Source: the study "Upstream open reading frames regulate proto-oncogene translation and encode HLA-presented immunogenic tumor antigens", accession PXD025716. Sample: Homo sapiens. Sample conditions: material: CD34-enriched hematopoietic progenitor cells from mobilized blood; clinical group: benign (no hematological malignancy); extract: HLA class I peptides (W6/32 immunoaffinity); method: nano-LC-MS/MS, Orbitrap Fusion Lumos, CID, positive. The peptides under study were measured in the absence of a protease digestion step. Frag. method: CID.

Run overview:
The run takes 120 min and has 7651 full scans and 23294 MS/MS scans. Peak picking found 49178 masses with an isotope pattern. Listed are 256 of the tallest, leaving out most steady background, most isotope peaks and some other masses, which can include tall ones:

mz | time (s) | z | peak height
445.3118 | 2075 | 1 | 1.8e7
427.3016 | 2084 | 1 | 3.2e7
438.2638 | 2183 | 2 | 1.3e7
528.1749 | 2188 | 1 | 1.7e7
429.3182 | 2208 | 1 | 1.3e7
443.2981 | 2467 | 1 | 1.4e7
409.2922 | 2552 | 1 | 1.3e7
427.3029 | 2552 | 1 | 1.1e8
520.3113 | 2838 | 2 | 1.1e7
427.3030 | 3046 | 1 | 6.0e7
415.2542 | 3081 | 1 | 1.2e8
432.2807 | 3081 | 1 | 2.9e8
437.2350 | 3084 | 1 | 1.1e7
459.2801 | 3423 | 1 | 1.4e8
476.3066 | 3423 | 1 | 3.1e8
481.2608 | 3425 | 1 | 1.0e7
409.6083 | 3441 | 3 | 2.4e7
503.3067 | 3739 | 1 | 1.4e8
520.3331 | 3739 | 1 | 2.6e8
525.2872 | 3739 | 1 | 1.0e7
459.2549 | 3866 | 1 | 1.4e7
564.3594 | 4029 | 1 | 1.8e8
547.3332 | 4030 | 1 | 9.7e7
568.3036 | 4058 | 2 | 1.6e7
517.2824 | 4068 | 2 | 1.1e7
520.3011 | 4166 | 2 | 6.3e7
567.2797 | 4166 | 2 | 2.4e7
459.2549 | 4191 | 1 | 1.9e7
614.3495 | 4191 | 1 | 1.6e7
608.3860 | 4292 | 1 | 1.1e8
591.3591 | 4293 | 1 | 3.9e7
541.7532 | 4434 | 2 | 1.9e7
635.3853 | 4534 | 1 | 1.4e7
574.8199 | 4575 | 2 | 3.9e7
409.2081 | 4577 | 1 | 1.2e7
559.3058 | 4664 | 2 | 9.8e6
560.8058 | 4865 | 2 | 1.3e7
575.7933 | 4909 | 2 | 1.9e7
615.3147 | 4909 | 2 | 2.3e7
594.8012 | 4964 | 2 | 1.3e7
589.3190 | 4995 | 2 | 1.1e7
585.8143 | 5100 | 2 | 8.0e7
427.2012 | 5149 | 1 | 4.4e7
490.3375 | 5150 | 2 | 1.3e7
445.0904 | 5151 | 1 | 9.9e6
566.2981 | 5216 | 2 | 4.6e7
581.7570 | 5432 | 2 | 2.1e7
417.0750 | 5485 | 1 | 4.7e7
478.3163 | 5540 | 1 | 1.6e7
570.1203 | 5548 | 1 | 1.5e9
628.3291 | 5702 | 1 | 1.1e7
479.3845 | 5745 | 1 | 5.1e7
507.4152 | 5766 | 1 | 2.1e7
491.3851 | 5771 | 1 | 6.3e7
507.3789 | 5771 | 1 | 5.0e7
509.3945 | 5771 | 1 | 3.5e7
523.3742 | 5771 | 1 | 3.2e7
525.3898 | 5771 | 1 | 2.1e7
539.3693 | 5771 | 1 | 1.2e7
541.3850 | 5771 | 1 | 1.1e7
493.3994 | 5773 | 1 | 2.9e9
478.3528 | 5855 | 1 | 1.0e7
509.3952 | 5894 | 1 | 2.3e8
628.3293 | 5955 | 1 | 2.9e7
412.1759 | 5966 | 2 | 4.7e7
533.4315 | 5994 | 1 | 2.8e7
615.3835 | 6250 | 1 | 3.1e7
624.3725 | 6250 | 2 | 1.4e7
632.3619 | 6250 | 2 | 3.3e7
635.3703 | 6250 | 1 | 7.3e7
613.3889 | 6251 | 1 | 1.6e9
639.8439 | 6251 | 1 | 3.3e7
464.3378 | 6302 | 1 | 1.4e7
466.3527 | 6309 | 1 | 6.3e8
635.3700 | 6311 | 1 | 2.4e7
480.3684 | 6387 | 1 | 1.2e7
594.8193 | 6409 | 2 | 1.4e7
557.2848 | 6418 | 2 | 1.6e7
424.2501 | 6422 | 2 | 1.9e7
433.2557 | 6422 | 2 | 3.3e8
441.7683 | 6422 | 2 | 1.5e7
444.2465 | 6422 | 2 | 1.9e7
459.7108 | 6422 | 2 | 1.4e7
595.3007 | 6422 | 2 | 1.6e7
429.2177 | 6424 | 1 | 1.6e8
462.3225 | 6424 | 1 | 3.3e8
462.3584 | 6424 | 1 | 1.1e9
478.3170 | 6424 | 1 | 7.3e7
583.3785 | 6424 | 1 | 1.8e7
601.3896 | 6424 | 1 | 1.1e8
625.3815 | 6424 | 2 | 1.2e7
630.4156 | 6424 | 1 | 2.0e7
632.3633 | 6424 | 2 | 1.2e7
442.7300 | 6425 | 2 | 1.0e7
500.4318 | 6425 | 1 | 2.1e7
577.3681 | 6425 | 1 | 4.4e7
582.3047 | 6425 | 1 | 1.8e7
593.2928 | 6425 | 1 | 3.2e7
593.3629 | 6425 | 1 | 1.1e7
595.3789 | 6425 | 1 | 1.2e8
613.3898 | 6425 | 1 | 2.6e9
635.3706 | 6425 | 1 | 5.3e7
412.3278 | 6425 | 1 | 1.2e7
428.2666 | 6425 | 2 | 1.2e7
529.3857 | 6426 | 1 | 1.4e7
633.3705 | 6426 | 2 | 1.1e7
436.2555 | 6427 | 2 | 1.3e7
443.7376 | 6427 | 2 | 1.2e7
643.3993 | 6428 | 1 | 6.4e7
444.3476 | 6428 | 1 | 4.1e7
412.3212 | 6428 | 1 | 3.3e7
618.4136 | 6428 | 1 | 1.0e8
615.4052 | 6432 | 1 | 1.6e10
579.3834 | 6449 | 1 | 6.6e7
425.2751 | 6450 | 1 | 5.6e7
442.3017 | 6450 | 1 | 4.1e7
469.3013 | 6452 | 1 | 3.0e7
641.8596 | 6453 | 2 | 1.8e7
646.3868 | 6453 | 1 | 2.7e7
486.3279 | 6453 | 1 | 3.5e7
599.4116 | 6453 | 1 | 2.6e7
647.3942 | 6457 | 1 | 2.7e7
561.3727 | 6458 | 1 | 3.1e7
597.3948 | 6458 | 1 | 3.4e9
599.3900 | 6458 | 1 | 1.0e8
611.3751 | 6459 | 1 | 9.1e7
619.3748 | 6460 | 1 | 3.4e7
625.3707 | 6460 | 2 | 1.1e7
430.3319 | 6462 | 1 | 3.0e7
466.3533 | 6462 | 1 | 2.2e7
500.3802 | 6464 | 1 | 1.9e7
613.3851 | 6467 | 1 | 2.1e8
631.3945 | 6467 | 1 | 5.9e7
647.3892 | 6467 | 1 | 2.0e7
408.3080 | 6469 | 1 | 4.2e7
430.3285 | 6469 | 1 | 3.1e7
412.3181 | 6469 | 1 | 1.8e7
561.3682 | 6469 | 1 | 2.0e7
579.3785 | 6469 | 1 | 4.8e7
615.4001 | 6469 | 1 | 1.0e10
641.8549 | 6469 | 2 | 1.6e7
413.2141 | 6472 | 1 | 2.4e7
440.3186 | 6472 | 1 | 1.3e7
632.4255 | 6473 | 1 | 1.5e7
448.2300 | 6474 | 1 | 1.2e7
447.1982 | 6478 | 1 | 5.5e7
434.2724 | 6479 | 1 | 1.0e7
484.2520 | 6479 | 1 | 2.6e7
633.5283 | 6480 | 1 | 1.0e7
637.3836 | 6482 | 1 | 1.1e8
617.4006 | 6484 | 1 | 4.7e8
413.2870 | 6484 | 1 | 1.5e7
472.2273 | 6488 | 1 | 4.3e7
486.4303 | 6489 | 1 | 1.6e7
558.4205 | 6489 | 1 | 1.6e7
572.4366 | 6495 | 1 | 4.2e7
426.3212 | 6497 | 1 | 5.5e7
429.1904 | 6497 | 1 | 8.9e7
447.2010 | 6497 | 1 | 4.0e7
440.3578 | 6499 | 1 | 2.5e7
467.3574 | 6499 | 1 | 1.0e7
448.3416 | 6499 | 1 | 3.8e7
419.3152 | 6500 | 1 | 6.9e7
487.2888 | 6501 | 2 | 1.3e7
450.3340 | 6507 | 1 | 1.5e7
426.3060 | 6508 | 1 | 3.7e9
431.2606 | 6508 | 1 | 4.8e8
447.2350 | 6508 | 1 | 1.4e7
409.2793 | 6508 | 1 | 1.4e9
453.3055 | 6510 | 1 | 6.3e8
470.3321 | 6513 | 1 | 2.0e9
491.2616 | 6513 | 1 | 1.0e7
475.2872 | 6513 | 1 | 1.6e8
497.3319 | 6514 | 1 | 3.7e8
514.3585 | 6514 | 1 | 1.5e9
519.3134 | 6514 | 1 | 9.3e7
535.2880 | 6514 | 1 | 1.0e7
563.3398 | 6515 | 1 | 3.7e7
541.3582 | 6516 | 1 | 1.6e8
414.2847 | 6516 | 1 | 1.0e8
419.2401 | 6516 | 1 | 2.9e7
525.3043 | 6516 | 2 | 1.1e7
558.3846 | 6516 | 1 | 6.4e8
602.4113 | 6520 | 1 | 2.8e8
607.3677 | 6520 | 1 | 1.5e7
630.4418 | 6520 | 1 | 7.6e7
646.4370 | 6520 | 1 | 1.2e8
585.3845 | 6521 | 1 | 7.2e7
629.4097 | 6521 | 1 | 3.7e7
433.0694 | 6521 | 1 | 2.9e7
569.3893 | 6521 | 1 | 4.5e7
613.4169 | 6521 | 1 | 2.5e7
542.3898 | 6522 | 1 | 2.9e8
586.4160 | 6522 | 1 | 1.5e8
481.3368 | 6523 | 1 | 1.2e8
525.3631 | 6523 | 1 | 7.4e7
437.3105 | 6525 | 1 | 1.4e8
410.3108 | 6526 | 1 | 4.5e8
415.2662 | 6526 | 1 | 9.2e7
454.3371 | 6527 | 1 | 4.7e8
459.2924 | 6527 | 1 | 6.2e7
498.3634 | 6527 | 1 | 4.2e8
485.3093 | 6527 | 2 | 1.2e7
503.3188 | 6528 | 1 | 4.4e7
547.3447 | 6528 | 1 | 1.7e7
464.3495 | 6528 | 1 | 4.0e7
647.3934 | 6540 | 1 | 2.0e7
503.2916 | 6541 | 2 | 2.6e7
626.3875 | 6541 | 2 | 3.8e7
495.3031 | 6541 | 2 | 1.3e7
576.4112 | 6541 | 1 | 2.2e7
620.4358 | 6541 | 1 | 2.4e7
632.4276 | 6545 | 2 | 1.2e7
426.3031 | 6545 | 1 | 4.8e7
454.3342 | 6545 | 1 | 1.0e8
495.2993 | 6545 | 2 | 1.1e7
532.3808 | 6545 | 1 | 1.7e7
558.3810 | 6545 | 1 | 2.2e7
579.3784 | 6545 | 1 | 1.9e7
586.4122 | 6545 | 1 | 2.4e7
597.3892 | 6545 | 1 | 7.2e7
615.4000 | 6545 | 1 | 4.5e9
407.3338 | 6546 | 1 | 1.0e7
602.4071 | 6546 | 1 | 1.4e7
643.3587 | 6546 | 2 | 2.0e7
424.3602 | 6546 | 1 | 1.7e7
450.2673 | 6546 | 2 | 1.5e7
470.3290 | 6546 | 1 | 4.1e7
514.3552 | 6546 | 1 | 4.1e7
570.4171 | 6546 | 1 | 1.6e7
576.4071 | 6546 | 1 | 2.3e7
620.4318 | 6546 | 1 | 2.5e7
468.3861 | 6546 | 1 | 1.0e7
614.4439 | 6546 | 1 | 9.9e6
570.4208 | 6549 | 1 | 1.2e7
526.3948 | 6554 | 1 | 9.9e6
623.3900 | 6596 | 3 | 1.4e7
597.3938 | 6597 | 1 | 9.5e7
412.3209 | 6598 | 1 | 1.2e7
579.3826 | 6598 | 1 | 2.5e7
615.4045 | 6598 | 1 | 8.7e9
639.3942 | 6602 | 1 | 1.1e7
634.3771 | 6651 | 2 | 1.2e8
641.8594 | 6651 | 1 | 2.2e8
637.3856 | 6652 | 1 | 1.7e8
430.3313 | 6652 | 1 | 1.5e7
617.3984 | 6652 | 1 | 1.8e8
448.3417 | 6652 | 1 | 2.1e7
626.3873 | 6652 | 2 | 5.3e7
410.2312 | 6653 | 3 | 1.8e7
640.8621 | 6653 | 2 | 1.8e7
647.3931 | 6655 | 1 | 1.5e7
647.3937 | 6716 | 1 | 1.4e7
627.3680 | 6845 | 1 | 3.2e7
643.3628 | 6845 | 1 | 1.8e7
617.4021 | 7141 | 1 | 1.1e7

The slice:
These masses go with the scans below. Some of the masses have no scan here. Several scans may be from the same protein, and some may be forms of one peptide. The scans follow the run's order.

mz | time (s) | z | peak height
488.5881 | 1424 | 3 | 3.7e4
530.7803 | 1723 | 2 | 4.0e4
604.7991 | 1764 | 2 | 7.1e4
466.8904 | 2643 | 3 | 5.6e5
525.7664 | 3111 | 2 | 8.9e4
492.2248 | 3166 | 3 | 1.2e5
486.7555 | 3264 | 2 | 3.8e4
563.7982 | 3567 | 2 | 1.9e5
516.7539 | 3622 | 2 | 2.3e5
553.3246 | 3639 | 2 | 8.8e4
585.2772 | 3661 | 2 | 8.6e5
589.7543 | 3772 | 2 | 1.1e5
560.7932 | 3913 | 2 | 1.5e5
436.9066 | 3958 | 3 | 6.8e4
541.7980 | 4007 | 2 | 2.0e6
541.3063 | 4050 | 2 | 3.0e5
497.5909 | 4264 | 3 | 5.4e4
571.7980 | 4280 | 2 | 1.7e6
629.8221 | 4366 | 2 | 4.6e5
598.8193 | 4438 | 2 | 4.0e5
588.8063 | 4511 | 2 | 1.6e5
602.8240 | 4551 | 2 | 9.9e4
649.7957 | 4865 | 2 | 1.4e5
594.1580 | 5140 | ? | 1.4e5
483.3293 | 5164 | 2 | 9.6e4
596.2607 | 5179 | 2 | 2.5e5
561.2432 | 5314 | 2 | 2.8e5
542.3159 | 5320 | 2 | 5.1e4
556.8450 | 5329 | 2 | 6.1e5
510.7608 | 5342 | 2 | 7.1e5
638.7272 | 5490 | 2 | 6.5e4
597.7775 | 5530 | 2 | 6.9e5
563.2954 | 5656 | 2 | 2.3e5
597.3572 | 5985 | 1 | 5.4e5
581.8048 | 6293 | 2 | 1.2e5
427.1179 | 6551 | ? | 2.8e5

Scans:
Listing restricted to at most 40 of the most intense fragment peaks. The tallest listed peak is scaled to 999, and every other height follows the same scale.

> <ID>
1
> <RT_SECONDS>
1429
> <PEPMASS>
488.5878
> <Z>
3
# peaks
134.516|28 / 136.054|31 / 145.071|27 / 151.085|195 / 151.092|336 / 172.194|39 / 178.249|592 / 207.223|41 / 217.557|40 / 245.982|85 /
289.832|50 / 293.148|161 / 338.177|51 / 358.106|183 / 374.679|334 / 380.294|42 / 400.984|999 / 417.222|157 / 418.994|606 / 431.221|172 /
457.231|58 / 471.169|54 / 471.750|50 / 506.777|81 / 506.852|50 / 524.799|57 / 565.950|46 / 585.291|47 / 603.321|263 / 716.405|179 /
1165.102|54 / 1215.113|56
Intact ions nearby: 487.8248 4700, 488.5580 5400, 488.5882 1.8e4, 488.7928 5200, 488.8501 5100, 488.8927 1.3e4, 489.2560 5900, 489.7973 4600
Candidate sequences:
#1 RYHQYILNSNR (fairly high, 90%)
Source protein: Melanoma-associated antigen D4 (MAGED4, Q96JG8)
Annotation: b4²⁺ = 293.148, b5²⁺ = 374.679, b6²⁺ = 431.221, b3 = 457.231, b4 = 585.291, y5 = 603.321, y6 = 716.405

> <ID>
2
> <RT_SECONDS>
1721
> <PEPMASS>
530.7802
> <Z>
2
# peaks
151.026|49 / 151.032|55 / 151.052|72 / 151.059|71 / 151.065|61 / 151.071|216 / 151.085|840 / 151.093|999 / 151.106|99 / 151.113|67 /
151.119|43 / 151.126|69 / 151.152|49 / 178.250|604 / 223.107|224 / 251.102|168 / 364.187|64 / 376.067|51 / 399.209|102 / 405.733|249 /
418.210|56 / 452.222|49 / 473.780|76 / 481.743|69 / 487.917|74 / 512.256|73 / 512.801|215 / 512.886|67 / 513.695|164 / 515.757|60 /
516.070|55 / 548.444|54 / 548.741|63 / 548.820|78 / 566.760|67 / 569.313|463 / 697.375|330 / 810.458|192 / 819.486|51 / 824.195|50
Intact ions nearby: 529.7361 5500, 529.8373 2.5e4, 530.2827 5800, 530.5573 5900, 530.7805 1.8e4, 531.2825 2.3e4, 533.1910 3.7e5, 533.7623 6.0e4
Candidate sequences:
#1 SYIQGLSHR (high, 99%)
Source protein: Calcium load-activated calcium channel (TMCO1, Q9UM00)
Annotation: a2 = 223.107, b2 = 251.102, b3 = 364.187, y3 = 399.209, y7²⁺ = 405.733, y5 = 569.313, y6 = 697.375, y7 = 810.458

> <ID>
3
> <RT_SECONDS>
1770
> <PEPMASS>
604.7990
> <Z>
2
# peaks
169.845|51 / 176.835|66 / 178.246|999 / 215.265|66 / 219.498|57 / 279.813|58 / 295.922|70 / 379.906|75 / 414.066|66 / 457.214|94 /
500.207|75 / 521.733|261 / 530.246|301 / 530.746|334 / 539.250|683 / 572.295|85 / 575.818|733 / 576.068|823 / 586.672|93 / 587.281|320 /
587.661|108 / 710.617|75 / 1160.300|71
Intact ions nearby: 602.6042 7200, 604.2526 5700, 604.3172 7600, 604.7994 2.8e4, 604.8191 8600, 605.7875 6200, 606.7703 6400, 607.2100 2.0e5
Candidate sequences: none found

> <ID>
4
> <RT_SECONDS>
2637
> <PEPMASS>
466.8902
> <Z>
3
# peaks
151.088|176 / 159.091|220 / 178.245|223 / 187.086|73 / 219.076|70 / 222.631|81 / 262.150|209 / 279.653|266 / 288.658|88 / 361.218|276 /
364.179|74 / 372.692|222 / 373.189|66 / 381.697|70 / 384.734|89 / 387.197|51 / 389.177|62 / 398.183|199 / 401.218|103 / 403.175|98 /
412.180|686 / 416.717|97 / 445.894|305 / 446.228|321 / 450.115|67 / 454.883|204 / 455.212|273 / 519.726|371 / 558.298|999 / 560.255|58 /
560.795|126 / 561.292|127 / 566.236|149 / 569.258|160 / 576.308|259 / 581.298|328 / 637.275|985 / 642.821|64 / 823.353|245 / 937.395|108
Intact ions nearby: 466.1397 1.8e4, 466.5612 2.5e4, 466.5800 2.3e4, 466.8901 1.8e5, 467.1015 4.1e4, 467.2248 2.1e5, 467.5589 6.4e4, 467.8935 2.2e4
Candidate sequences:
#1 RYMDAWNTVSR (high, 99%)
Source protein: Mitochondrial import inner membrane translocase subunit Tim13 (TIMM13, Q9Y5L4)
Annotation: imm W = 159.091, y4-H2O²⁺ = 222.631, y2 = 262.150, y5-H2O²⁺ = 279.653, y5²⁺ = 288.658, y3 = 361.218, y6-H2O²⁺ = 372.692, y6²⁺ = 381.697, b6-H2O²⁺ = 403.175, b6²⁺ = 412.180, b8²⁺ = 519.726, y5-H2O = 558.298, b9-H2O²⁺ = 560.255, b4 = 566.236, b9²⁺ = 569.258, y5 = 576.308, b5 = 637.275, b6 = 823.353, b7 = 937.395

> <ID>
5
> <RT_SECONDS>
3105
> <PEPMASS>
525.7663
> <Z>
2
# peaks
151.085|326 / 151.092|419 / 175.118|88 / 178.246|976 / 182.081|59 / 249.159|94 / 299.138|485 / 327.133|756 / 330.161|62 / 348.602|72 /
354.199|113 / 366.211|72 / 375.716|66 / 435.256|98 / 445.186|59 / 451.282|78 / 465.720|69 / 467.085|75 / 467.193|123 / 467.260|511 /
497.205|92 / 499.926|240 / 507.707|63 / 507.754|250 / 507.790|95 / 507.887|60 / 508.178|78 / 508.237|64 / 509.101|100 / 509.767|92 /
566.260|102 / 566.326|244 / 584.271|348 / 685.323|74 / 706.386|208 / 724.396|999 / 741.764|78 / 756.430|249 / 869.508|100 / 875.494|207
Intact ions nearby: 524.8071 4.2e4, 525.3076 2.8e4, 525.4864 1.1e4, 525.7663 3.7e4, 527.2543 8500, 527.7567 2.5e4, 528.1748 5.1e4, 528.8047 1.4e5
Candidate sequences:
#1 YYSAVTPHL (high, 99%)
Source protein: Polypyrimidine tract-binding protein 2 (PTBP2, Q9UKA9)
Annotation: a2 = 299.138, b2 = 327.133, y3 = 366.211, b4-H2O = 467.193, y4 = 467.260, b5-H2O = 566.260, y5 = 566.326, b5 = 584.271, b6 = 685.323, y7-H2O = 706.386, y7 = 724.396

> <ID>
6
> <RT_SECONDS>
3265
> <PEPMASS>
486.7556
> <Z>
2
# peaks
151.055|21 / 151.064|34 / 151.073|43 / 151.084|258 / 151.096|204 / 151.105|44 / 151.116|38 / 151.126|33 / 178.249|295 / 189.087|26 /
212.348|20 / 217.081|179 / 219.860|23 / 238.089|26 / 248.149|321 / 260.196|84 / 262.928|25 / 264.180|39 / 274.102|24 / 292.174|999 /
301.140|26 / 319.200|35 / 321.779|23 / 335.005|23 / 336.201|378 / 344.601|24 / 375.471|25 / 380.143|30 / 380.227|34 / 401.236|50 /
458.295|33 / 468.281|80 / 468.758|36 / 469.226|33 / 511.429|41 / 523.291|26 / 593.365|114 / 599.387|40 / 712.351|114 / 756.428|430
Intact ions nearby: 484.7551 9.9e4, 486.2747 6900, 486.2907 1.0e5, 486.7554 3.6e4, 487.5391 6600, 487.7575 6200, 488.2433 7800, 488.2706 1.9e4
Candidate sequences: none found

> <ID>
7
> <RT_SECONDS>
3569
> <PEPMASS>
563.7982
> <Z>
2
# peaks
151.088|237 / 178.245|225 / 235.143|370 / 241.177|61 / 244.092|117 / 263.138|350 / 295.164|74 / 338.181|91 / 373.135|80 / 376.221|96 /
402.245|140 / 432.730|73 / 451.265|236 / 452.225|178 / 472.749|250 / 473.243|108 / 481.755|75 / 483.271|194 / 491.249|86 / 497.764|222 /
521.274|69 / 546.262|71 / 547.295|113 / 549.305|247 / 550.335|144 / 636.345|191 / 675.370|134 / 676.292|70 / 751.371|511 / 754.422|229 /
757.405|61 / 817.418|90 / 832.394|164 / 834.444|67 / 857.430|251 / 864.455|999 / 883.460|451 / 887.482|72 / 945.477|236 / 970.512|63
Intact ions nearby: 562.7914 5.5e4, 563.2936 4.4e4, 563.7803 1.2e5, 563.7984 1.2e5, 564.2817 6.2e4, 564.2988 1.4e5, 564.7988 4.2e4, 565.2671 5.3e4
Candidate sequences:
#1 VYLDALNYR (high, 99%)
Source protein: Probable ATP-dependent RNA helicase DDX60 (DDX60, Q8IY21) (or a close relative)
Annotation: a2 = 235.143, b2 = 263.138, y2 = 338.181, b3 = 376.221, y7²⁺ = 432.730, y3 = 452.225, b4-H2O = 473.243, b4 = 491.249, y4-H2O = 547.295, y5 = 636.345, b6 = 675.370, y6 = 751.371, y7 = 864.455
Probably mixed in: NEEGFVRLY, 2+, precursor 563.78. Ions: b2 = 244.092, y2 = 295.164, b3 = 373.135, y3 = 451.265, y4 = 550.335, b6 = 676.292, y6 = 754.422, b7 = 832.394, y7 = 883.460, b8 = 945.477

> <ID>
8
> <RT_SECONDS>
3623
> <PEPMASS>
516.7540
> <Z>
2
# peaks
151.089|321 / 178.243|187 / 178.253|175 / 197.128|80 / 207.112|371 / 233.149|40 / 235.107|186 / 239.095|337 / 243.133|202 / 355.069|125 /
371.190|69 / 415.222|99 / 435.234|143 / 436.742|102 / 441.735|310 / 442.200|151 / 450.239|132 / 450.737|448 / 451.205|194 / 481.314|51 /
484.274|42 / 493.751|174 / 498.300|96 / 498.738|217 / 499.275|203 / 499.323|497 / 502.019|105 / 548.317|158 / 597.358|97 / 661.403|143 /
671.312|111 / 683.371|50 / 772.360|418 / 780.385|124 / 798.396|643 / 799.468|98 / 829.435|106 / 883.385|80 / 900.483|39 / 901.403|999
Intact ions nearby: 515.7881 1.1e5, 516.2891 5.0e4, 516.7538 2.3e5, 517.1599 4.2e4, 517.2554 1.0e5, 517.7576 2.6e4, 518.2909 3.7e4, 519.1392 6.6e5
Candidate sequences:
#1 SFDAHLTEL (high, 99%)
Source protein: S-adenosylhomocysteine hydrolase-like protein 1 (AHCYL1, O43865)
Annotation: a2 = 207.112, b2 = 235.107, y2-H2O = 243.133, b8-H2O²⁺ = 442.200, b8²⁺ = 451.205, b6 = 671.312, y6 = 683.371, b7 = 772.360, y7-H2O = 780.385, y7 = 798.396, b8-H2O = 883.385, b8 = 901.403

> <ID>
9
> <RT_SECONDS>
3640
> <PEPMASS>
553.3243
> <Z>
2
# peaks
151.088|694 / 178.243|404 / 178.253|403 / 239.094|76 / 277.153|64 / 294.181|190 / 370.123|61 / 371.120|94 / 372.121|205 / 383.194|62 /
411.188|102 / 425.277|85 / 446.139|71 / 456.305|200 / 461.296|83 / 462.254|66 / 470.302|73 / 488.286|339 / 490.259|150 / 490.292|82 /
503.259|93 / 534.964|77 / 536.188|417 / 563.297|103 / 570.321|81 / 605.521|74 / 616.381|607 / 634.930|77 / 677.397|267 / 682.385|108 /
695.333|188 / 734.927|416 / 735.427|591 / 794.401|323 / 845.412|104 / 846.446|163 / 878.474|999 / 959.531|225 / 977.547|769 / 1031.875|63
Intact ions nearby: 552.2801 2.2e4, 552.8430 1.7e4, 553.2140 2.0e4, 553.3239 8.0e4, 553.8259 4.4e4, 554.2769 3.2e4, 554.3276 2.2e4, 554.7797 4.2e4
Candidate sequences:
#1 KVFDGWILK (high, 99%)
Source protein: Corticotropin-releasing factor-binding protein (CRHBP, P24387)
Annotation: b4 = 490.259, y5 = 616.381, b7 = 846.446, y7 = 878.474, b8 = 959.531, y8 = 977.547

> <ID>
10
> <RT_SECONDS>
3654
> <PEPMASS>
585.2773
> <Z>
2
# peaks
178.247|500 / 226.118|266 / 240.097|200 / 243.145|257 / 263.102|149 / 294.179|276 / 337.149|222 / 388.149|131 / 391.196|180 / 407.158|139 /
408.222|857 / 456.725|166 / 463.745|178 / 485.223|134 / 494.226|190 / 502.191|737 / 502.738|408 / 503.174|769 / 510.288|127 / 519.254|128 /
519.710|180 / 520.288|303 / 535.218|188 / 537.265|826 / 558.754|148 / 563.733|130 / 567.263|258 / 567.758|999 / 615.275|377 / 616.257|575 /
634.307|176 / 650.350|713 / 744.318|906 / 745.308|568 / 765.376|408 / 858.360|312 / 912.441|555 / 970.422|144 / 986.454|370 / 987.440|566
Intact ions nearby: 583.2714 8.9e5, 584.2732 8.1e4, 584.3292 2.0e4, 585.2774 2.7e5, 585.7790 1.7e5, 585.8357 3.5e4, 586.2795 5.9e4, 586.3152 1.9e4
Candidate sequences:
#1 QEFDLENKF (high, 99%)
Source protein: Phosphoglucomutase-like protein 5 (PGM5, Q15124)
Annotation: b2-H2O = 240.097, NK internal = 243.145, FD internal = 263.102, y2 = 294.179, b3-NH3 = 388.149, y3-NH3 = 391.196, y3 = 408.222, y7²⁺ = 456.725, b8-NH3²⁺ = 494.226, b4-H2O = 502.191, b8²⁺ = 502.738, b4-NH3 = 503.174, y4-H2O = 519.254, y4 = 537.265, b5-H2O = 615.275, b5-NH3 = 616.257, y5 = 650.350, b6-H2O = 744.318, b6-NH3 = 745.308, y6 = 765.376, b7-H2O = 858.360, y7 = 912.441, b8-H2O = 986.454, b8-NH3 = 987.440

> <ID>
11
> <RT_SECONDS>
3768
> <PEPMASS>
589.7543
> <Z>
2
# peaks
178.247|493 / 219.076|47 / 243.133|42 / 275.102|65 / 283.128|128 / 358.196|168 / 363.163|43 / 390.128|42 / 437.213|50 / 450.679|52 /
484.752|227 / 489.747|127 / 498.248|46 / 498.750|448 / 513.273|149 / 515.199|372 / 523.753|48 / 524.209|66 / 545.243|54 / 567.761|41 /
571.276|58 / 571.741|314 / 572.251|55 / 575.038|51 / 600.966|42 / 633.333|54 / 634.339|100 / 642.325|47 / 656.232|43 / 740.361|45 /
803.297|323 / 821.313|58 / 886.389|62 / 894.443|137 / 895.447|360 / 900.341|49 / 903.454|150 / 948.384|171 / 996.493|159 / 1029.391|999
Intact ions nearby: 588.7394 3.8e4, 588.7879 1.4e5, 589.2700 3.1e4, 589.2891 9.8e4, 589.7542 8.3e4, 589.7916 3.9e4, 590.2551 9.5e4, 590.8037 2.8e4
Candidate sequences:
#1 EYDEHFPEI (high, 99%)
Source protein: Melanoma-associated antigen D4 (MAGED4, Q96JG8)
Annotation: y2-H2O = 243.133, b2-H2O = 275.102, y3 = 358.196, b3-H2O = 390.128, b7-H2O²⁺ = 450.679, b8-H2O²⁺ = 515.199, b8²⁺ = 524.209, y5 = 642.325, b5-H2O = 656.232, b6-H2O = 803.297, b6 = 821.313, y7 = 886.389, b7-H2O = 900.341, b8-H2O = 1029.391
Probably mixed in: GEHLPVGGFTY, 2+, precursor 588.79. Ions: y2 = 283.128, b4 = 437.213, b6 = 633.333, y7 = 740.361, b9 = 894.443

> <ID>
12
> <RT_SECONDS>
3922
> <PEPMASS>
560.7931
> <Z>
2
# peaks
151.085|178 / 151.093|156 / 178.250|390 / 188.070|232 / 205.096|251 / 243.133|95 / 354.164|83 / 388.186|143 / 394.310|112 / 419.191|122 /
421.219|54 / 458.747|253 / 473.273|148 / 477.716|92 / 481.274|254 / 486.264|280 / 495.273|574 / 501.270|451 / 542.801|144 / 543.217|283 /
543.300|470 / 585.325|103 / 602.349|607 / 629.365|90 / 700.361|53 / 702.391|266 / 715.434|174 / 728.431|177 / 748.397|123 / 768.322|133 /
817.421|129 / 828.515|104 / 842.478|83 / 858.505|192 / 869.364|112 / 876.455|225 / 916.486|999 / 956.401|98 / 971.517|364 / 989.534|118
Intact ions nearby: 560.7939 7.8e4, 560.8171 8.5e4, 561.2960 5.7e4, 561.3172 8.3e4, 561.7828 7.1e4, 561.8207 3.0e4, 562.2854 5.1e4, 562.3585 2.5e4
Candidate sequences:
#1 RYTPAIDVW (high, 99%)
Source protein: Cyclin-dependent kinase 13 (CDK13, Q14004) (or a close relative)
Annotation: y1 = 205.096, y3 = 419.191, b3 = 421.219, b8²⁺ = 458.747, y6 = 700.361, b6 = 702.391, b7 = 817.421, b8 = 916.486
Probably mixed in: EYLIKVNEI, 2+, precursor 560.82. Ions: y5 = 602.349, y6 = 715.434, y7 = 828.515, b8 = 989.534

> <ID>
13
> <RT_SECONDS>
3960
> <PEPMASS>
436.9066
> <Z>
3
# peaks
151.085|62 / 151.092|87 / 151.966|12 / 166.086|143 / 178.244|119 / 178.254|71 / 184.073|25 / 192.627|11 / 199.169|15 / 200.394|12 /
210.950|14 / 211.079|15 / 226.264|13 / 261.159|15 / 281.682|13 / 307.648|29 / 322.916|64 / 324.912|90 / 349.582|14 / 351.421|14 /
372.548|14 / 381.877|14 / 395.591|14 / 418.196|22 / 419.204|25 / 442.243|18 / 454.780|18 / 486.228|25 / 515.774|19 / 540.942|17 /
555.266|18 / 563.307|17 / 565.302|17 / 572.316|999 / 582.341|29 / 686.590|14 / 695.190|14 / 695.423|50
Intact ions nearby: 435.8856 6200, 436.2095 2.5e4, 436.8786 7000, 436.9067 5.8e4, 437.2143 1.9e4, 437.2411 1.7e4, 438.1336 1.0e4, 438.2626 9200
Candidate sequences:
#1 REAEQLRFLF (high, 99%)
Source protein: Exocyst complex component 3 (EXOC3, O60645)
Annotation: y1 = 166.086, y2-H2O = 261.159, b5²⁺ = 307.648, b7²⁺ = 442.243, b4 = 486.228, b8²⁺ = 515.774, b9-H2O²⁺ = 563.307, b9²⁺ = 572.316, y4 = 582.341, y5 = 695.423

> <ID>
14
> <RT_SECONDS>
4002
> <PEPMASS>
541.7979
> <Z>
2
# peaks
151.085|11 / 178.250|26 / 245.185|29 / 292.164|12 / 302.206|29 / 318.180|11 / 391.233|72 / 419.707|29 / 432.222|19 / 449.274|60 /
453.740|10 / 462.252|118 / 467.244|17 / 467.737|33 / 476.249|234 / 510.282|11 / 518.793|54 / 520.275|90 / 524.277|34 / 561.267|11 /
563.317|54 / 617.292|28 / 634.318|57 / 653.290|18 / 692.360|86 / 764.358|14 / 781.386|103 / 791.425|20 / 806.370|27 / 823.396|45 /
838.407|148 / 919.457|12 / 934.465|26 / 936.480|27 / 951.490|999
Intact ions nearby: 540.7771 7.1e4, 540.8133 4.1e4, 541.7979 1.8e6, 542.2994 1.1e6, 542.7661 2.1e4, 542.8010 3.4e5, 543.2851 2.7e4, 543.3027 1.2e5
Candidate sequences:
#1 KYVENFGLI (high, 99%)
Source protein: Signal peptidase complex subunit 2 (SPCS2, Q15005)
Annotation: y2 = 245.185, b2 = 292.164, y3 = 302.206, FGL internal = 318.180, b3 = 391.233, b7²⁺ = 419.707, NFGL internal = 432.222, y4 = 449.274, b8-H2O²⁺ = 467.244, b8-NH3²⁺ = 467.737, b8²⁺ = 476.249, b4 = 520.275, y5 = 563.317, b5-NH3 = 617.292, b5 = 634.318, y6 = 692.360, b6-NH3 = 764.358, b6 = 781.386, y7 = 791.425, b7 = 838.407, b8-NH3 = 934.465, y8-H2O = 936.480, b8 = 951.490

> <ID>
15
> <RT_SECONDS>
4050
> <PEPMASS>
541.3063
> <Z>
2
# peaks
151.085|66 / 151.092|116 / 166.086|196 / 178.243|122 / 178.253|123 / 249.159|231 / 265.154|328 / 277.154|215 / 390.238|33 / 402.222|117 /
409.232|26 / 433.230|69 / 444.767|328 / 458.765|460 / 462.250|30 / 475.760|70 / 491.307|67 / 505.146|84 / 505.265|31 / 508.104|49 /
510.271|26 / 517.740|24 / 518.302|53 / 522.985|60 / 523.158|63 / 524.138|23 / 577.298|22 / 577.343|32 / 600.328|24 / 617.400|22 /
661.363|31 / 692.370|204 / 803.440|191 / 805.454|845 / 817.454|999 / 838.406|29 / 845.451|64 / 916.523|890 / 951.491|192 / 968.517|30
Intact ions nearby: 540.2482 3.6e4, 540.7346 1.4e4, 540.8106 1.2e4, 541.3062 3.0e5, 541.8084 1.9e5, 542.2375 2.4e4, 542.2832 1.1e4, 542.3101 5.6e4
Candidate sequences:
#1 IYIDRGVVF (high, 99%)
Source protein: Tuftelin-interacting protein 11 (TFIP11, Q9UBB9)
Annotation: y1 = 166.086, a2 = 249.159, y2 = 265.154, b2 = 277.154, b3 = 390.238, b7²⁺ = 409.232, b8²⁺ = 458.765, y8-H2O²⁺ = 475.760, b4 = 505.265, y5 = 577.343, b5 = 661.363, y6 = 692.370, y7 = 805.454, b7 = 817.454, b8 = 916.523, y8-NH3 = 951.491, y8 = 968.517

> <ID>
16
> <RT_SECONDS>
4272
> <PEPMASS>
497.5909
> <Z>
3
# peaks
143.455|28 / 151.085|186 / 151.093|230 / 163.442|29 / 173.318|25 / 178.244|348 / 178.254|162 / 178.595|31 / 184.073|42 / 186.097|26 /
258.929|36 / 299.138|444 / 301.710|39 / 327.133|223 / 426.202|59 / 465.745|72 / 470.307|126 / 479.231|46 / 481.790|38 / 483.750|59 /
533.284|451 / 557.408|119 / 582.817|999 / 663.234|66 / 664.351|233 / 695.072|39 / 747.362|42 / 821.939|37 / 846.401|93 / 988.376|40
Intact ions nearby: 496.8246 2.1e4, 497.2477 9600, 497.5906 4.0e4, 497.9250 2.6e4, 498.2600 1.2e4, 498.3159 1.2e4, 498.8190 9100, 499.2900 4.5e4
Candidate sequences:
#1 YYVPRGFWKQF (fairly high, 90%)
Source protein: Ubiquitin carboxyl-terminal hydrolase 9X (USP9X, Q93008) (or a close relative)
Annotation: a2 = 299.138, b2 = 327.133, b3 = 426.202, y8²⁺ = 533.284, y9²⁺ = 582.817, y10²⁺ = 664.351

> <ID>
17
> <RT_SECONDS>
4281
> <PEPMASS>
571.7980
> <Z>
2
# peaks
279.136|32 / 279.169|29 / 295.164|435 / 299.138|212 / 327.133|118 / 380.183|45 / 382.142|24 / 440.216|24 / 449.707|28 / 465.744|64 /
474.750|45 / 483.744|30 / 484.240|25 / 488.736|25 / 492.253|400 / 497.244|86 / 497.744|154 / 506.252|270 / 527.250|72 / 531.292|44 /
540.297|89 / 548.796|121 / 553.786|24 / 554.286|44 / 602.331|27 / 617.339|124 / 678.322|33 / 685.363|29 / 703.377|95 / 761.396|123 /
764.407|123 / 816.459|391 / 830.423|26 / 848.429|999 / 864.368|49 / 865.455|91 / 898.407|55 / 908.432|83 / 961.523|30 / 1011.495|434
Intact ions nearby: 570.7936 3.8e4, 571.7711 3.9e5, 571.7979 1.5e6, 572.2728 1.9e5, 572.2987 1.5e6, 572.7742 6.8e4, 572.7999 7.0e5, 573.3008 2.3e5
Candidate sequences:
#1 YYLTHGLYL (high, 99%)
Source protein: GPI-anchor transamidase component PIGU (PIGU, Q9H490)
Annotation: y2 = 295.164, a2 = 299.138, b2 = 327.133, b3 = 440.216, b8-H2O²⁺ = 497.244, b8²⁺ = 506.252, y5 = 602.331, b5 = 678.322, y6-H2O = 685.363, y6 = 703.377, y7 = 816.459, b7-H2O = 830.423, b7 = 848.429, y8-H2O = 961.523, b8 = 1011.495
Probably mixed in: SPRYIFTM[Oxidation]L, 2+, precursor 572.30. Ions: y2 = 279.136, y3 = 380.183, y4 = 527.250, b5 = 617.339, b6 = 764.407, b7 = 865.455

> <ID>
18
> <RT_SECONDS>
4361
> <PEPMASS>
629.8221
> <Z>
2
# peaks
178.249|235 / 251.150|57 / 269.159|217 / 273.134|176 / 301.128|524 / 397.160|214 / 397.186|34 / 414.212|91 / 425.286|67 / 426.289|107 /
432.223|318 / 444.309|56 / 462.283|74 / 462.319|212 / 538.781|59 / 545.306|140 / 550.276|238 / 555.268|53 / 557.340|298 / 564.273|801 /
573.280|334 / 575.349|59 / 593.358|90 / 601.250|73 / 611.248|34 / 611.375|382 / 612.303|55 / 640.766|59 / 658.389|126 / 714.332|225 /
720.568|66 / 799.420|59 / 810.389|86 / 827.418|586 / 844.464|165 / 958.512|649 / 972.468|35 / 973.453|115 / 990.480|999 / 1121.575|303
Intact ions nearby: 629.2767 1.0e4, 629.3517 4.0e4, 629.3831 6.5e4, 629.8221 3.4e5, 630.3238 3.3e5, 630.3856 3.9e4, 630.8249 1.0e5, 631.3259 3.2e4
Candidate sequences:
#1 HYNWLIYHL (high, 99%)
Source protein: ATP-dependent DNA/RNA helicase DHX36 (DHX36, Q9H2U1)
Annotation: y2-H2O = 251.150, y2 = 269.159, a2 = 273.134, b2 = 301.128, b3-H2O = 397.160, b6²⁺ = 414.212, y3 = 432.223, y4 = 545.306, b8-H2O²⁺ = 555.268, b8²⁺ = 564.273, b4 = 601.250, y5 = 658.389, b5 = 714.332, a6 = 799.420, b6-NH3 = 810.389, b6 = 827.418, y6 = 844.464, y7 = 958.512, b7-H2O = 972.468, b7-NH3 = 973.453, b7 = 990.480, y8 = 1121.575

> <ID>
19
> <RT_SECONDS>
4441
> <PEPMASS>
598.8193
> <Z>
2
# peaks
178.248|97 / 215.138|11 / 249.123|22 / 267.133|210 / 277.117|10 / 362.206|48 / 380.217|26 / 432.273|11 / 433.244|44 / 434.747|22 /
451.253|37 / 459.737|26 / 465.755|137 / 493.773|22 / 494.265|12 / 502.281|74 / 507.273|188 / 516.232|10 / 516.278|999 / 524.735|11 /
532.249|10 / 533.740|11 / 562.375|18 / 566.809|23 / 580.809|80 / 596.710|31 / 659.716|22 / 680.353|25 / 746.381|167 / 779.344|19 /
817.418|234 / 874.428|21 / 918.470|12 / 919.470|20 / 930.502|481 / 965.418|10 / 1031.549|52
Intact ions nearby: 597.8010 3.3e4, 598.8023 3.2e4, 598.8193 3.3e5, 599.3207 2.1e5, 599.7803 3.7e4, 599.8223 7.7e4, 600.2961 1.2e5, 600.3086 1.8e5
Candidate sequences:
#1 RYPDTIALTF (high, 99%)
Source protein: Mitogen-activated protein kinase-binding protein 1 (MAPKBP1, O60336)
Annotation: TI internal = 215.138, y2-H2O = 249.123, y2 = 267.133, y3-H2O = 362.206, y3 = 380.217, y4-H2O = 433.244, y4 = 451.253, b8²⁺ = 465.755, b9-H2O²⁺ = 507.273, b9²⁺ = 516.278, b4 = 532.249, b6 = 746.381, b7 = 817.418, b8 = 930.502, b9 = 1031.549

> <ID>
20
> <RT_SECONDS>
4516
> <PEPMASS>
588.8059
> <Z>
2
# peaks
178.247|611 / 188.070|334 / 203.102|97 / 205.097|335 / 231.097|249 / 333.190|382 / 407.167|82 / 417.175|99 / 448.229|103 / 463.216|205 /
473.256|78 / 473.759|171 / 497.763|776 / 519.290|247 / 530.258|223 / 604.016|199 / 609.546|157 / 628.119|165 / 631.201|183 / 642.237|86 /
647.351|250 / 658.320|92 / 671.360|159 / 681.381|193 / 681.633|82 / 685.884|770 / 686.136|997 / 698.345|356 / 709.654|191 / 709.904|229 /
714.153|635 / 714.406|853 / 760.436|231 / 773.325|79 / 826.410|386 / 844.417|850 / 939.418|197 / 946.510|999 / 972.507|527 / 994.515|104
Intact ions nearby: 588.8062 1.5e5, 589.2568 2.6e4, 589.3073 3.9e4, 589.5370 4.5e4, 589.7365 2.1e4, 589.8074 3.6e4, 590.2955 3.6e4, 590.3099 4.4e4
Candidate sequences:
#1 TEWLQSVKW (high, 99%)
Source protein: Probable ATP-dependent RNA helicase DDX60 (DDX60, Q8IY21)
Annotation: a2 = 203.102, y1 = 205.097, b2 = 231.097, y2 = 333.190, b3 = 417.175, y7²⁺ = 473.759, y4 = 519.290, b4 = 530.258, y5 = 647.351, b5 = 658.320, y6 = 760.436, b7-H2O = 826.410, b7 = 844.417, y7 = 946.510, b8 = 972.507

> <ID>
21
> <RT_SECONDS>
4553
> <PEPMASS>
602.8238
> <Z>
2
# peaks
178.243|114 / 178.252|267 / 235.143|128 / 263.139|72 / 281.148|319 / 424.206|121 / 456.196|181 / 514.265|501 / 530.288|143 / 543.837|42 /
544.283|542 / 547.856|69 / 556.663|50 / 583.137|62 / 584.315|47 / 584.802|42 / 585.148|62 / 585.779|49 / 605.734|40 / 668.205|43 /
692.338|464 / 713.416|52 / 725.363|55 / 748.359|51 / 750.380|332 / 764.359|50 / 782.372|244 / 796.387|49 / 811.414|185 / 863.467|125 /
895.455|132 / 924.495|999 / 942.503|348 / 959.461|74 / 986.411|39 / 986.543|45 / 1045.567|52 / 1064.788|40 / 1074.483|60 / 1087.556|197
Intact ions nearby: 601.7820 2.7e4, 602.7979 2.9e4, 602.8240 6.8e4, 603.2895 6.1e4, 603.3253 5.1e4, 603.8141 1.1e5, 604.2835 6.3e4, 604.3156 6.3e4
Candidate sequences:
#1 VYAKYWIYV (high, 99%)
Source protein: Piezo-type mechanosensitive ion channel component 1 (PIEZO1, Q92508)
Annotation: a2 = 235.143, b2 = 263.139, y2 = 281.148, b8²⁺ = 544.283, b6 = 811.414, b7 = 924.495, y7 = 942.503, b8 = 1087.556

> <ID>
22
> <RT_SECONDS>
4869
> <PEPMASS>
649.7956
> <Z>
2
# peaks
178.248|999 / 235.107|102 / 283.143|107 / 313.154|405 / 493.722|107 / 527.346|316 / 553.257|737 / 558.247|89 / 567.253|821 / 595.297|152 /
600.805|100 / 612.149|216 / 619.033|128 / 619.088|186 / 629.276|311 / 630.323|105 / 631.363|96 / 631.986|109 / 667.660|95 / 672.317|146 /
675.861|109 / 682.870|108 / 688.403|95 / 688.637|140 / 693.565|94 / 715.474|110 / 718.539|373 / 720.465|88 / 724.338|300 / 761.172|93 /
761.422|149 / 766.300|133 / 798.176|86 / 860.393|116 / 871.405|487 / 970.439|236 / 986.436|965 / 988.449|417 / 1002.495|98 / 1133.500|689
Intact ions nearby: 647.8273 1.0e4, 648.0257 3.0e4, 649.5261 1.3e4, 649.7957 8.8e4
Candidate sequences:
#1 FYQREFDFF (high, 99%)
Source protein: Phosphatidylinositol 4-kinase alpha (PI4KA, P42356) (or a close relative)
Annotation: a2 = 283.143, y2 = 313.154, b7²⁺ = 493.722, b8-H2O²⁺ = 558.247, b8²⁺ = 567.253, b4 = 595.297, b5 = 724.338, y6 = 860.393, b6 = 871.405, y7-H2O = 970.439, b7 = 986.436, y7 = 988.449, b8 = 1133.500

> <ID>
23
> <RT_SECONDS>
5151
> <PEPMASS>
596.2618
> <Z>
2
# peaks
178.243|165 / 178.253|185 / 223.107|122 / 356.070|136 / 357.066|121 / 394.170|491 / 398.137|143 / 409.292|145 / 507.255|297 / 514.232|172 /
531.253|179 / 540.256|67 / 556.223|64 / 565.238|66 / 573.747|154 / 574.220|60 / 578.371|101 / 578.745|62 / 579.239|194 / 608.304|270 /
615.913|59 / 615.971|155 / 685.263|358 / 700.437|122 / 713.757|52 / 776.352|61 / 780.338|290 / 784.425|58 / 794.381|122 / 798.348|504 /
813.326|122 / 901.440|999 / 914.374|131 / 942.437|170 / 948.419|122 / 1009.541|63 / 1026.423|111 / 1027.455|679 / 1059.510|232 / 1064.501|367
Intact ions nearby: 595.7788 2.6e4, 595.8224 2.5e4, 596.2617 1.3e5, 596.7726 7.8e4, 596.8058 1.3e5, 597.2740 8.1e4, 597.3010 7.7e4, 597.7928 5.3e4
Candidate sequences:
#1 SYM[Oxidation]WTINNF (high, 99%)
Source protein: Speckle-type POZ protein-like (SPOPL, Q6IQ16) (or a close relative)
Annotation: a2 = 223.107, y3 = 394.170, b3 = 398.137, y4 = 507.255, y5 = 608.304, b5 = 685.263, b6-H2O = 780.338, y6 = 794.381, b6 = 798.348, b8 = 1026.423

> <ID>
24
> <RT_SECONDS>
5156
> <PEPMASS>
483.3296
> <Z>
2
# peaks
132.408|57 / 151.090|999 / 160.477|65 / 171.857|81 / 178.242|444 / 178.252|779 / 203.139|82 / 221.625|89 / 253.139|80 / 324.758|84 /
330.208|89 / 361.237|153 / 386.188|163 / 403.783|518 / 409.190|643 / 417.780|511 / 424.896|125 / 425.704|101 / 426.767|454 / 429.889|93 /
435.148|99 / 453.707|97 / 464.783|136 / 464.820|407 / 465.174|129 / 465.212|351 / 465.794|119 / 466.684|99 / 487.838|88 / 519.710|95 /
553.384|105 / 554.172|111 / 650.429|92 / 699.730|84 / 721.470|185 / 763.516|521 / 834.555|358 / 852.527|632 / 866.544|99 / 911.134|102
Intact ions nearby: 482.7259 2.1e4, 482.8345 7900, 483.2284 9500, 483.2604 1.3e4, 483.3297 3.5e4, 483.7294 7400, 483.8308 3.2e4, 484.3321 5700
Candidate sequences:
#1 LVRALPLAL (low, 40%)
#2 LPRLGLLAL (very low, 25%)
#3 LLRPVALAL (very low, 25%)
The evidence is split between these peptides.
Source protein: Thymidine phosphorylase (TYMP, P19971), if the peptide is right
Annotation, assuming the first: y2 = 203.139, b8²⁺ = 417.780, b5 = 553.384, b6 = 650.429, b7 = 763.516, b8 = 834.555

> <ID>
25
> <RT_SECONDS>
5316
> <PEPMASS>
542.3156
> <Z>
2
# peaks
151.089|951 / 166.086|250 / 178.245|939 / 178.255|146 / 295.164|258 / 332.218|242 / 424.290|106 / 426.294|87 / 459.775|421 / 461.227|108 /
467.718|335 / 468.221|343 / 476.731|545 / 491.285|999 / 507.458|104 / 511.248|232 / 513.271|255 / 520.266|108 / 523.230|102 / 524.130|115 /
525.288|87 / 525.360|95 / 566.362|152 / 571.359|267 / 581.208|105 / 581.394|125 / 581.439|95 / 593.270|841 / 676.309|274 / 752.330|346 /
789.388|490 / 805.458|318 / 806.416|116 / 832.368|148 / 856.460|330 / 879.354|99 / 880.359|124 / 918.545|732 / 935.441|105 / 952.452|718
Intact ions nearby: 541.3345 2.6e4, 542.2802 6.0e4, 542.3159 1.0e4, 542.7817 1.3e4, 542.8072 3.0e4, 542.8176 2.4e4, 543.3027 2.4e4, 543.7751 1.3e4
Candidate sequences:
#1 KVPVFYALF (high, 99%)
Source protein: Semaphorin-4D (SEMA4D, Q92854)
Annotation: y1 = 166.086, b4 = 424.290, b8²⁺ = 459.775, y4 = 513.271, b5 = 571.359, b7 = 805.458, y7 = 856.460, b8 = 918.545
Probably mixed in: PYFNAPVYL, 2+, precursor 542.28. Ions: y2 = 295.164, y4 = 491.285, b5 = 593.270, b7 = 789.388, b8 = 952.452

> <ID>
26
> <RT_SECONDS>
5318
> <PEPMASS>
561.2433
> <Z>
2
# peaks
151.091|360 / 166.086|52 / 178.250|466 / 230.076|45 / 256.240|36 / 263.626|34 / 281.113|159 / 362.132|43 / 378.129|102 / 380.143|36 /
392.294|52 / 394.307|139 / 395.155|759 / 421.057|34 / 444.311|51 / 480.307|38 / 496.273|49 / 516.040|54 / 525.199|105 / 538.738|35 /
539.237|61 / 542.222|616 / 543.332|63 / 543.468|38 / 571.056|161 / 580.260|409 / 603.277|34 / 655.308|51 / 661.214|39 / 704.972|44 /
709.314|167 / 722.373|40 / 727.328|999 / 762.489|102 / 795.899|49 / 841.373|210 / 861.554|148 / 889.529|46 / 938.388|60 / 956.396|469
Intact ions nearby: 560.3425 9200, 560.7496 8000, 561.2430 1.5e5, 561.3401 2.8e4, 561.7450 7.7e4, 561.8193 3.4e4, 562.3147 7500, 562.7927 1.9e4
Candidate sequences:
#1 EYSSLFNDF (high, 99%)
Source protein: Probable ATP-dependent RNA helicase DDX60 (DDX60, Q8IY21)
Annotation: y1 = 166.086, ND internal = 230.076, y2 = 281.113, b3-H2O = 362.132, y3-NH3 = 378.129, b3 = 380.143, y3 = 395.155, y4-NH3 = 525.199, y4 = 542.222, b5 = 580.260, y5 = 655.308, b6-H2O = 709.314, b6 = 727.328, b7 = 841.373, b8-H2O = 938.388, b8 = 956.396

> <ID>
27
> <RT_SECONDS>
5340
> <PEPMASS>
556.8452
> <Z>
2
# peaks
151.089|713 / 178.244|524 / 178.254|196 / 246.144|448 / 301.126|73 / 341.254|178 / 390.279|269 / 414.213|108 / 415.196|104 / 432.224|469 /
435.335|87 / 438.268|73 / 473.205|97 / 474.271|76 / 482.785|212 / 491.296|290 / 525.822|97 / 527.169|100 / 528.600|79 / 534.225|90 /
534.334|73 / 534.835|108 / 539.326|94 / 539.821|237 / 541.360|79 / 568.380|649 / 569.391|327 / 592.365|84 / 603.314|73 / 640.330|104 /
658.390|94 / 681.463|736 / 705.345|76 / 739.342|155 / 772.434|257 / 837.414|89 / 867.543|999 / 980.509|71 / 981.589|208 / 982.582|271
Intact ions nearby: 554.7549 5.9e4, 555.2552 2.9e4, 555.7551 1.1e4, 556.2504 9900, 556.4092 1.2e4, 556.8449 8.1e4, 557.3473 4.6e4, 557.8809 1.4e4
Candidate sequences:
#1 KVLNLLWNL (high, 99%)
Source protein: Ubiquitin carboxyl-terminal hydrolase 9X (USP9X, Q93008) (or a close relative)
Annotation: y2 = 246.144, WN internal = 301.126, b3 = 341.254, y3-H2O = 414.213, y3-NH3 = 415.196, y3 = 432.224, b4-NH3 = 438.268, b8-NH3²⁺ = 482.785, b8²⁺ = 491.296, b5 = 568.380, y5 = 658.390, b6 = 681.463, y6 = 772.434, b7 = 867.543, b8 = 981.589

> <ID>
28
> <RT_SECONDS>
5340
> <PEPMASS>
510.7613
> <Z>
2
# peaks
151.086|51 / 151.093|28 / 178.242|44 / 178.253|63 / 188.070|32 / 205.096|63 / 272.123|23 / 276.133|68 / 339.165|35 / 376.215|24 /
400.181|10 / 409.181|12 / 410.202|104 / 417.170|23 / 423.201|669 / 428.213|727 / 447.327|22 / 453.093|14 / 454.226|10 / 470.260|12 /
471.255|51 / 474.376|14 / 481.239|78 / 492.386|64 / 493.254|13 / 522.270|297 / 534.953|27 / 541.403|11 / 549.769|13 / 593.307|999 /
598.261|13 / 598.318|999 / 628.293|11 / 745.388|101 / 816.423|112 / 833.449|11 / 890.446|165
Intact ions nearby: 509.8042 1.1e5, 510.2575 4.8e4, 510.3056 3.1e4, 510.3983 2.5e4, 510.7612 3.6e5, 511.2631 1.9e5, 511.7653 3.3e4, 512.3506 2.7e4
Candidate sequences:
#1 AEAGVAVFAW (high, 99%)
Source protein: S-adenosylhomocysteine hydrolase-like protein 1 (AHCYL1, O43865)
Annotation: y1 = 205.096, b3 = 272.123, y2 = 276.133, b5-H2O = 410.202, y3 = 423.201, b5 = 428.213, b6-H2O = 481.239, y4 = 522.270, y5 = 593.307, b7 = 598.318, b8 = 745.388, b9 = 816.423

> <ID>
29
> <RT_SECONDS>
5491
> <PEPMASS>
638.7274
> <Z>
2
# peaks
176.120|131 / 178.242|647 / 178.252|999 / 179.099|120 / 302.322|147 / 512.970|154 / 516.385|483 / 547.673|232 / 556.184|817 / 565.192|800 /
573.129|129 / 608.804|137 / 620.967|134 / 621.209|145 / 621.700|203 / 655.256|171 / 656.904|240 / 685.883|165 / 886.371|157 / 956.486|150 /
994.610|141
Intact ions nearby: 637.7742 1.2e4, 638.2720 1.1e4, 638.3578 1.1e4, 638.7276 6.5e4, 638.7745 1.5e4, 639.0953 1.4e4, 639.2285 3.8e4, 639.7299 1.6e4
Candidate sequences: none found

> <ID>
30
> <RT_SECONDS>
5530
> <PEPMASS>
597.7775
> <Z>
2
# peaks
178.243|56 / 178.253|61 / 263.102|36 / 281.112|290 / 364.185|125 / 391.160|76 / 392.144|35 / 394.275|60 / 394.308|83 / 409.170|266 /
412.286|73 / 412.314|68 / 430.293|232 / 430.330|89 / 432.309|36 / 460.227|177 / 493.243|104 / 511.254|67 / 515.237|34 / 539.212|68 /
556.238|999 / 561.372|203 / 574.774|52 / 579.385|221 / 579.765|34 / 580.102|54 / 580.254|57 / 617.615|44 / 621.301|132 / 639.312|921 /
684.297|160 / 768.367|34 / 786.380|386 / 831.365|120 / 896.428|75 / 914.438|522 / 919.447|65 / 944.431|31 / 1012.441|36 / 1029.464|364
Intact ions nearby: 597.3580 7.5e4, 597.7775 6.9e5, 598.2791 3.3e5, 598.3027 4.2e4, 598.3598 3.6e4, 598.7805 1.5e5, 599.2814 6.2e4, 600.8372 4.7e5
Candidate sequences:
#1 VYTFQFQDF (high, 99%)
Source protein: Piezo-type mechanosensitive ion channel component 1 (PIEZO1, Q92508)
Annotation: y2-H2O = 263.102, y2 = 281.112, b3 = 364.185, y3-H2O = 391.160, y3-NH3 = 392.144, y3 = 409.170, b4-H2O = 493.243, b4 = 511.254, y4-NH3 = 539.212, y4 = 556.238, b5-H2O = 621.301, b5 = 639.312, y5 = 684.297, b6-H2O = 768.367, b6 = 786.380, y6 = 831.365, b7-H2O = 896.428, b7 = 914.438, b8-NH3 = 1012.441, b8 = 1029.464

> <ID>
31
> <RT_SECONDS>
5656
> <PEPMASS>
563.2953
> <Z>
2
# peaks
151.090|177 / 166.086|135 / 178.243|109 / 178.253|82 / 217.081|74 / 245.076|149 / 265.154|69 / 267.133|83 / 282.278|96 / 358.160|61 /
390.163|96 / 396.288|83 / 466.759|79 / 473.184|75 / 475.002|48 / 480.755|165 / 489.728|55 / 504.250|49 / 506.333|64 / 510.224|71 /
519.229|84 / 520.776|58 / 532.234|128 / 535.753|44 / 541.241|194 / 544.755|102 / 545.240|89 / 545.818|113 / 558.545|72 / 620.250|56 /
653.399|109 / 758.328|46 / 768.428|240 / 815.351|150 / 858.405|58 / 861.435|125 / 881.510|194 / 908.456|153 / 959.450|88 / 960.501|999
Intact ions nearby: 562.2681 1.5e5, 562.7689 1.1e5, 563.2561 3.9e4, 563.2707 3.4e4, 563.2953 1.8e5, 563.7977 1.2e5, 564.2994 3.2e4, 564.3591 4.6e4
Candidate sequences:
#1 DELDFKLVF (high, 99%)
Source protein: Nuclear factor of activated T-cells, cytoplasmic 3 (NFATC3, Q12968)
Annotation: y1 = 166.086, a2 = 217.081, b2 = 245.076, y2 = 265.154, b3 = 358.160, b4 = 473.184, b8²⁺ = 480.755, y4 = 506.333, b5 = 620.250, y5 = 653.399, y6 = 768.428, b7 = 861.435, y7 = 881.510, b8 = 960.501

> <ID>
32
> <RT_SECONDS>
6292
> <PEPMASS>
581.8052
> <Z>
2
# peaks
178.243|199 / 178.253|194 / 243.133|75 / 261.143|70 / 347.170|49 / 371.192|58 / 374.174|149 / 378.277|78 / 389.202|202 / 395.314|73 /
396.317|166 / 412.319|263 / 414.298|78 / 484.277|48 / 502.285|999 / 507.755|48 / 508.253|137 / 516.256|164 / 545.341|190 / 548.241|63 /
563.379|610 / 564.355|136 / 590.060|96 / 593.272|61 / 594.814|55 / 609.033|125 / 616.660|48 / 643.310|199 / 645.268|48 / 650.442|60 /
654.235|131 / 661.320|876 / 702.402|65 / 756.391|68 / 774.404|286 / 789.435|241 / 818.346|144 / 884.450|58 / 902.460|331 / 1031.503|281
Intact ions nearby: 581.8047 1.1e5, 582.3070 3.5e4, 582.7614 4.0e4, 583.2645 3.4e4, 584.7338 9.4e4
Candidate sequences:
#1 MEISSILQEL (high, 99%)
Source protein: Centrosomal protein of 170 kDa (CEP170, Q5SW79) (or a close relative)
Annotation: y2-H2O = 243.133, y2 = 261.143, y3-H2O = 371.192, b3 = 374.174, y3 = 389.202, y4-H2O = 484.277, y4 = 502.285, b5 = 548.241, b6-H2O = 643.310, b6 = 661.320, y6 = 702.402, b7-H2O = 756.391, b7 = 774.404, y7 = 789.435, b8-H2O = 884.450, b8 = 902.460, b9 = 1031.503

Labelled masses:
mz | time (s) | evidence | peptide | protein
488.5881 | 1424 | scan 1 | RYHQYILNSNR | MAGED4
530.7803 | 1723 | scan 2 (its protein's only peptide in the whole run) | SYIQGLSHR | TMCO1 (rests on one peptide)
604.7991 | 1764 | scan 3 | unknown | -
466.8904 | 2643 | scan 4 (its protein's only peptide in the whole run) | RYMDAWNTVSR | TIMM13 (rests on one peptide)
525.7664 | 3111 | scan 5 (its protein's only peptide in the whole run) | YYSAVTPHL | PTBP2 (rests on one peptide)
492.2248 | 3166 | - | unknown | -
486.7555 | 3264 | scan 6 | unknown | -
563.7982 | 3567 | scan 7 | VYLDALNYR | DDX60 (or a close relative)
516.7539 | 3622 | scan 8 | SFDAHLTEL | AHCYL1
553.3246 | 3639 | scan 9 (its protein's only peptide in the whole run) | KVFDGWILK | CRHBP (rests on one peptide)
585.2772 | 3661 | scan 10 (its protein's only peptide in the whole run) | QEFDLENKF | PGM5 (rests on one peptide)
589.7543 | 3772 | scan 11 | EYDEHFPEI | MAGED4
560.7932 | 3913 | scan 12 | RYTPAIDVW | CDK13 (or a close relative)
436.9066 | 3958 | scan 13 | REAEQLRFLF | EXOC3
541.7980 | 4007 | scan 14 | KYVENFGLI | SPCS2
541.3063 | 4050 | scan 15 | IYIDRGVVF | TFIP11
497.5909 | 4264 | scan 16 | YYVPRGFWKQF | USP9X (or a close relative)
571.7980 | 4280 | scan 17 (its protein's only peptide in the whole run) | YYLTHGLYL | PIGU (rests on one peptide)
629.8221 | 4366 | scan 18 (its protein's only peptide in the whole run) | HYNWLIYHL | DHX36 (rests on one peptide)
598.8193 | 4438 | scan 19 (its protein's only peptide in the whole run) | RYPDTIALTF | MAPKBP1 (rests on one peptide)
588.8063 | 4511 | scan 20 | TEWLQSVKW | DDX60
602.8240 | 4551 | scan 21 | VYAKYWIYV | PIEZO1
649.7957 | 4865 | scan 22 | FYQREFDFF | PI4KA (or a close relative)
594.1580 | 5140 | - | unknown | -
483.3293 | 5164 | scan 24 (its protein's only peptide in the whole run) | LVRALPLAL (only a guess) | TYMP, if the peptide is right (rests on one peptide)
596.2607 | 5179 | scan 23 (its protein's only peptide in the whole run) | SYM[Oxidation]WTINNF | SPOPL (or a close relative) (rests on one peptide)
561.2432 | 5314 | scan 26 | EYSSLFNDF | DDX60
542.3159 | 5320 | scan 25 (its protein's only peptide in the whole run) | KVPVFYALF | SEMA4D (rests on one peptide)
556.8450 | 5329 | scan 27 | KVLNLLWNL | USP9X (or a close relative)
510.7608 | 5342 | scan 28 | AEAGVAVFAW | AHCYL1
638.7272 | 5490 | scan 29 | unknown | -
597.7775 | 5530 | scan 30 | VYTFQFQDF | PIEZO1
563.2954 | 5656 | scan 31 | DELDFKLVF | NFATC3
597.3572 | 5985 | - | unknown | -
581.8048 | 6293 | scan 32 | MEISSILQEL | CEP170 (or a close relative)
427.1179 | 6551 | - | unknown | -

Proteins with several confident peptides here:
- Scans 1 and 11: 2 peptides of Melanoma-associated antigen D4 (MAGED4, Q96JG8). These scans cover residues 446-454 and 679-689 of its 741 residues.
- Scans 7, 20 and 26: 3 peptides of Probable ATP-dependent RNA helicase DDX60 (DDX60, Q8IY21). These scans cover residues 25-33, 928-936 and 1312-1320 of its 1712 residues. 1 of the peptides could also come from a close relative.
- Scans 8 and 28: 2 peptides of S-adenosylhomocysteine hydrolase-like protein 1 (AHCYL1, O43865). These scans cover residues 191-200 and 499-507 of its 530 residues.
- Scans 16 and 27: 2 peptides of Ubiquitin carboxyl-terminal hydrolase 9X (USP9X, Q93008). These scans cover residues 506-514 and 1661-1671 of its 2554 residues. Each could also come from a close relative.
- Scans 21 and 30: 2 peptides of Piezo-type mechanosensitive ion channel component 1 (PIEZO1, Q92508). These scans cover residues 575-583 and 644-652 of its 2521 residues.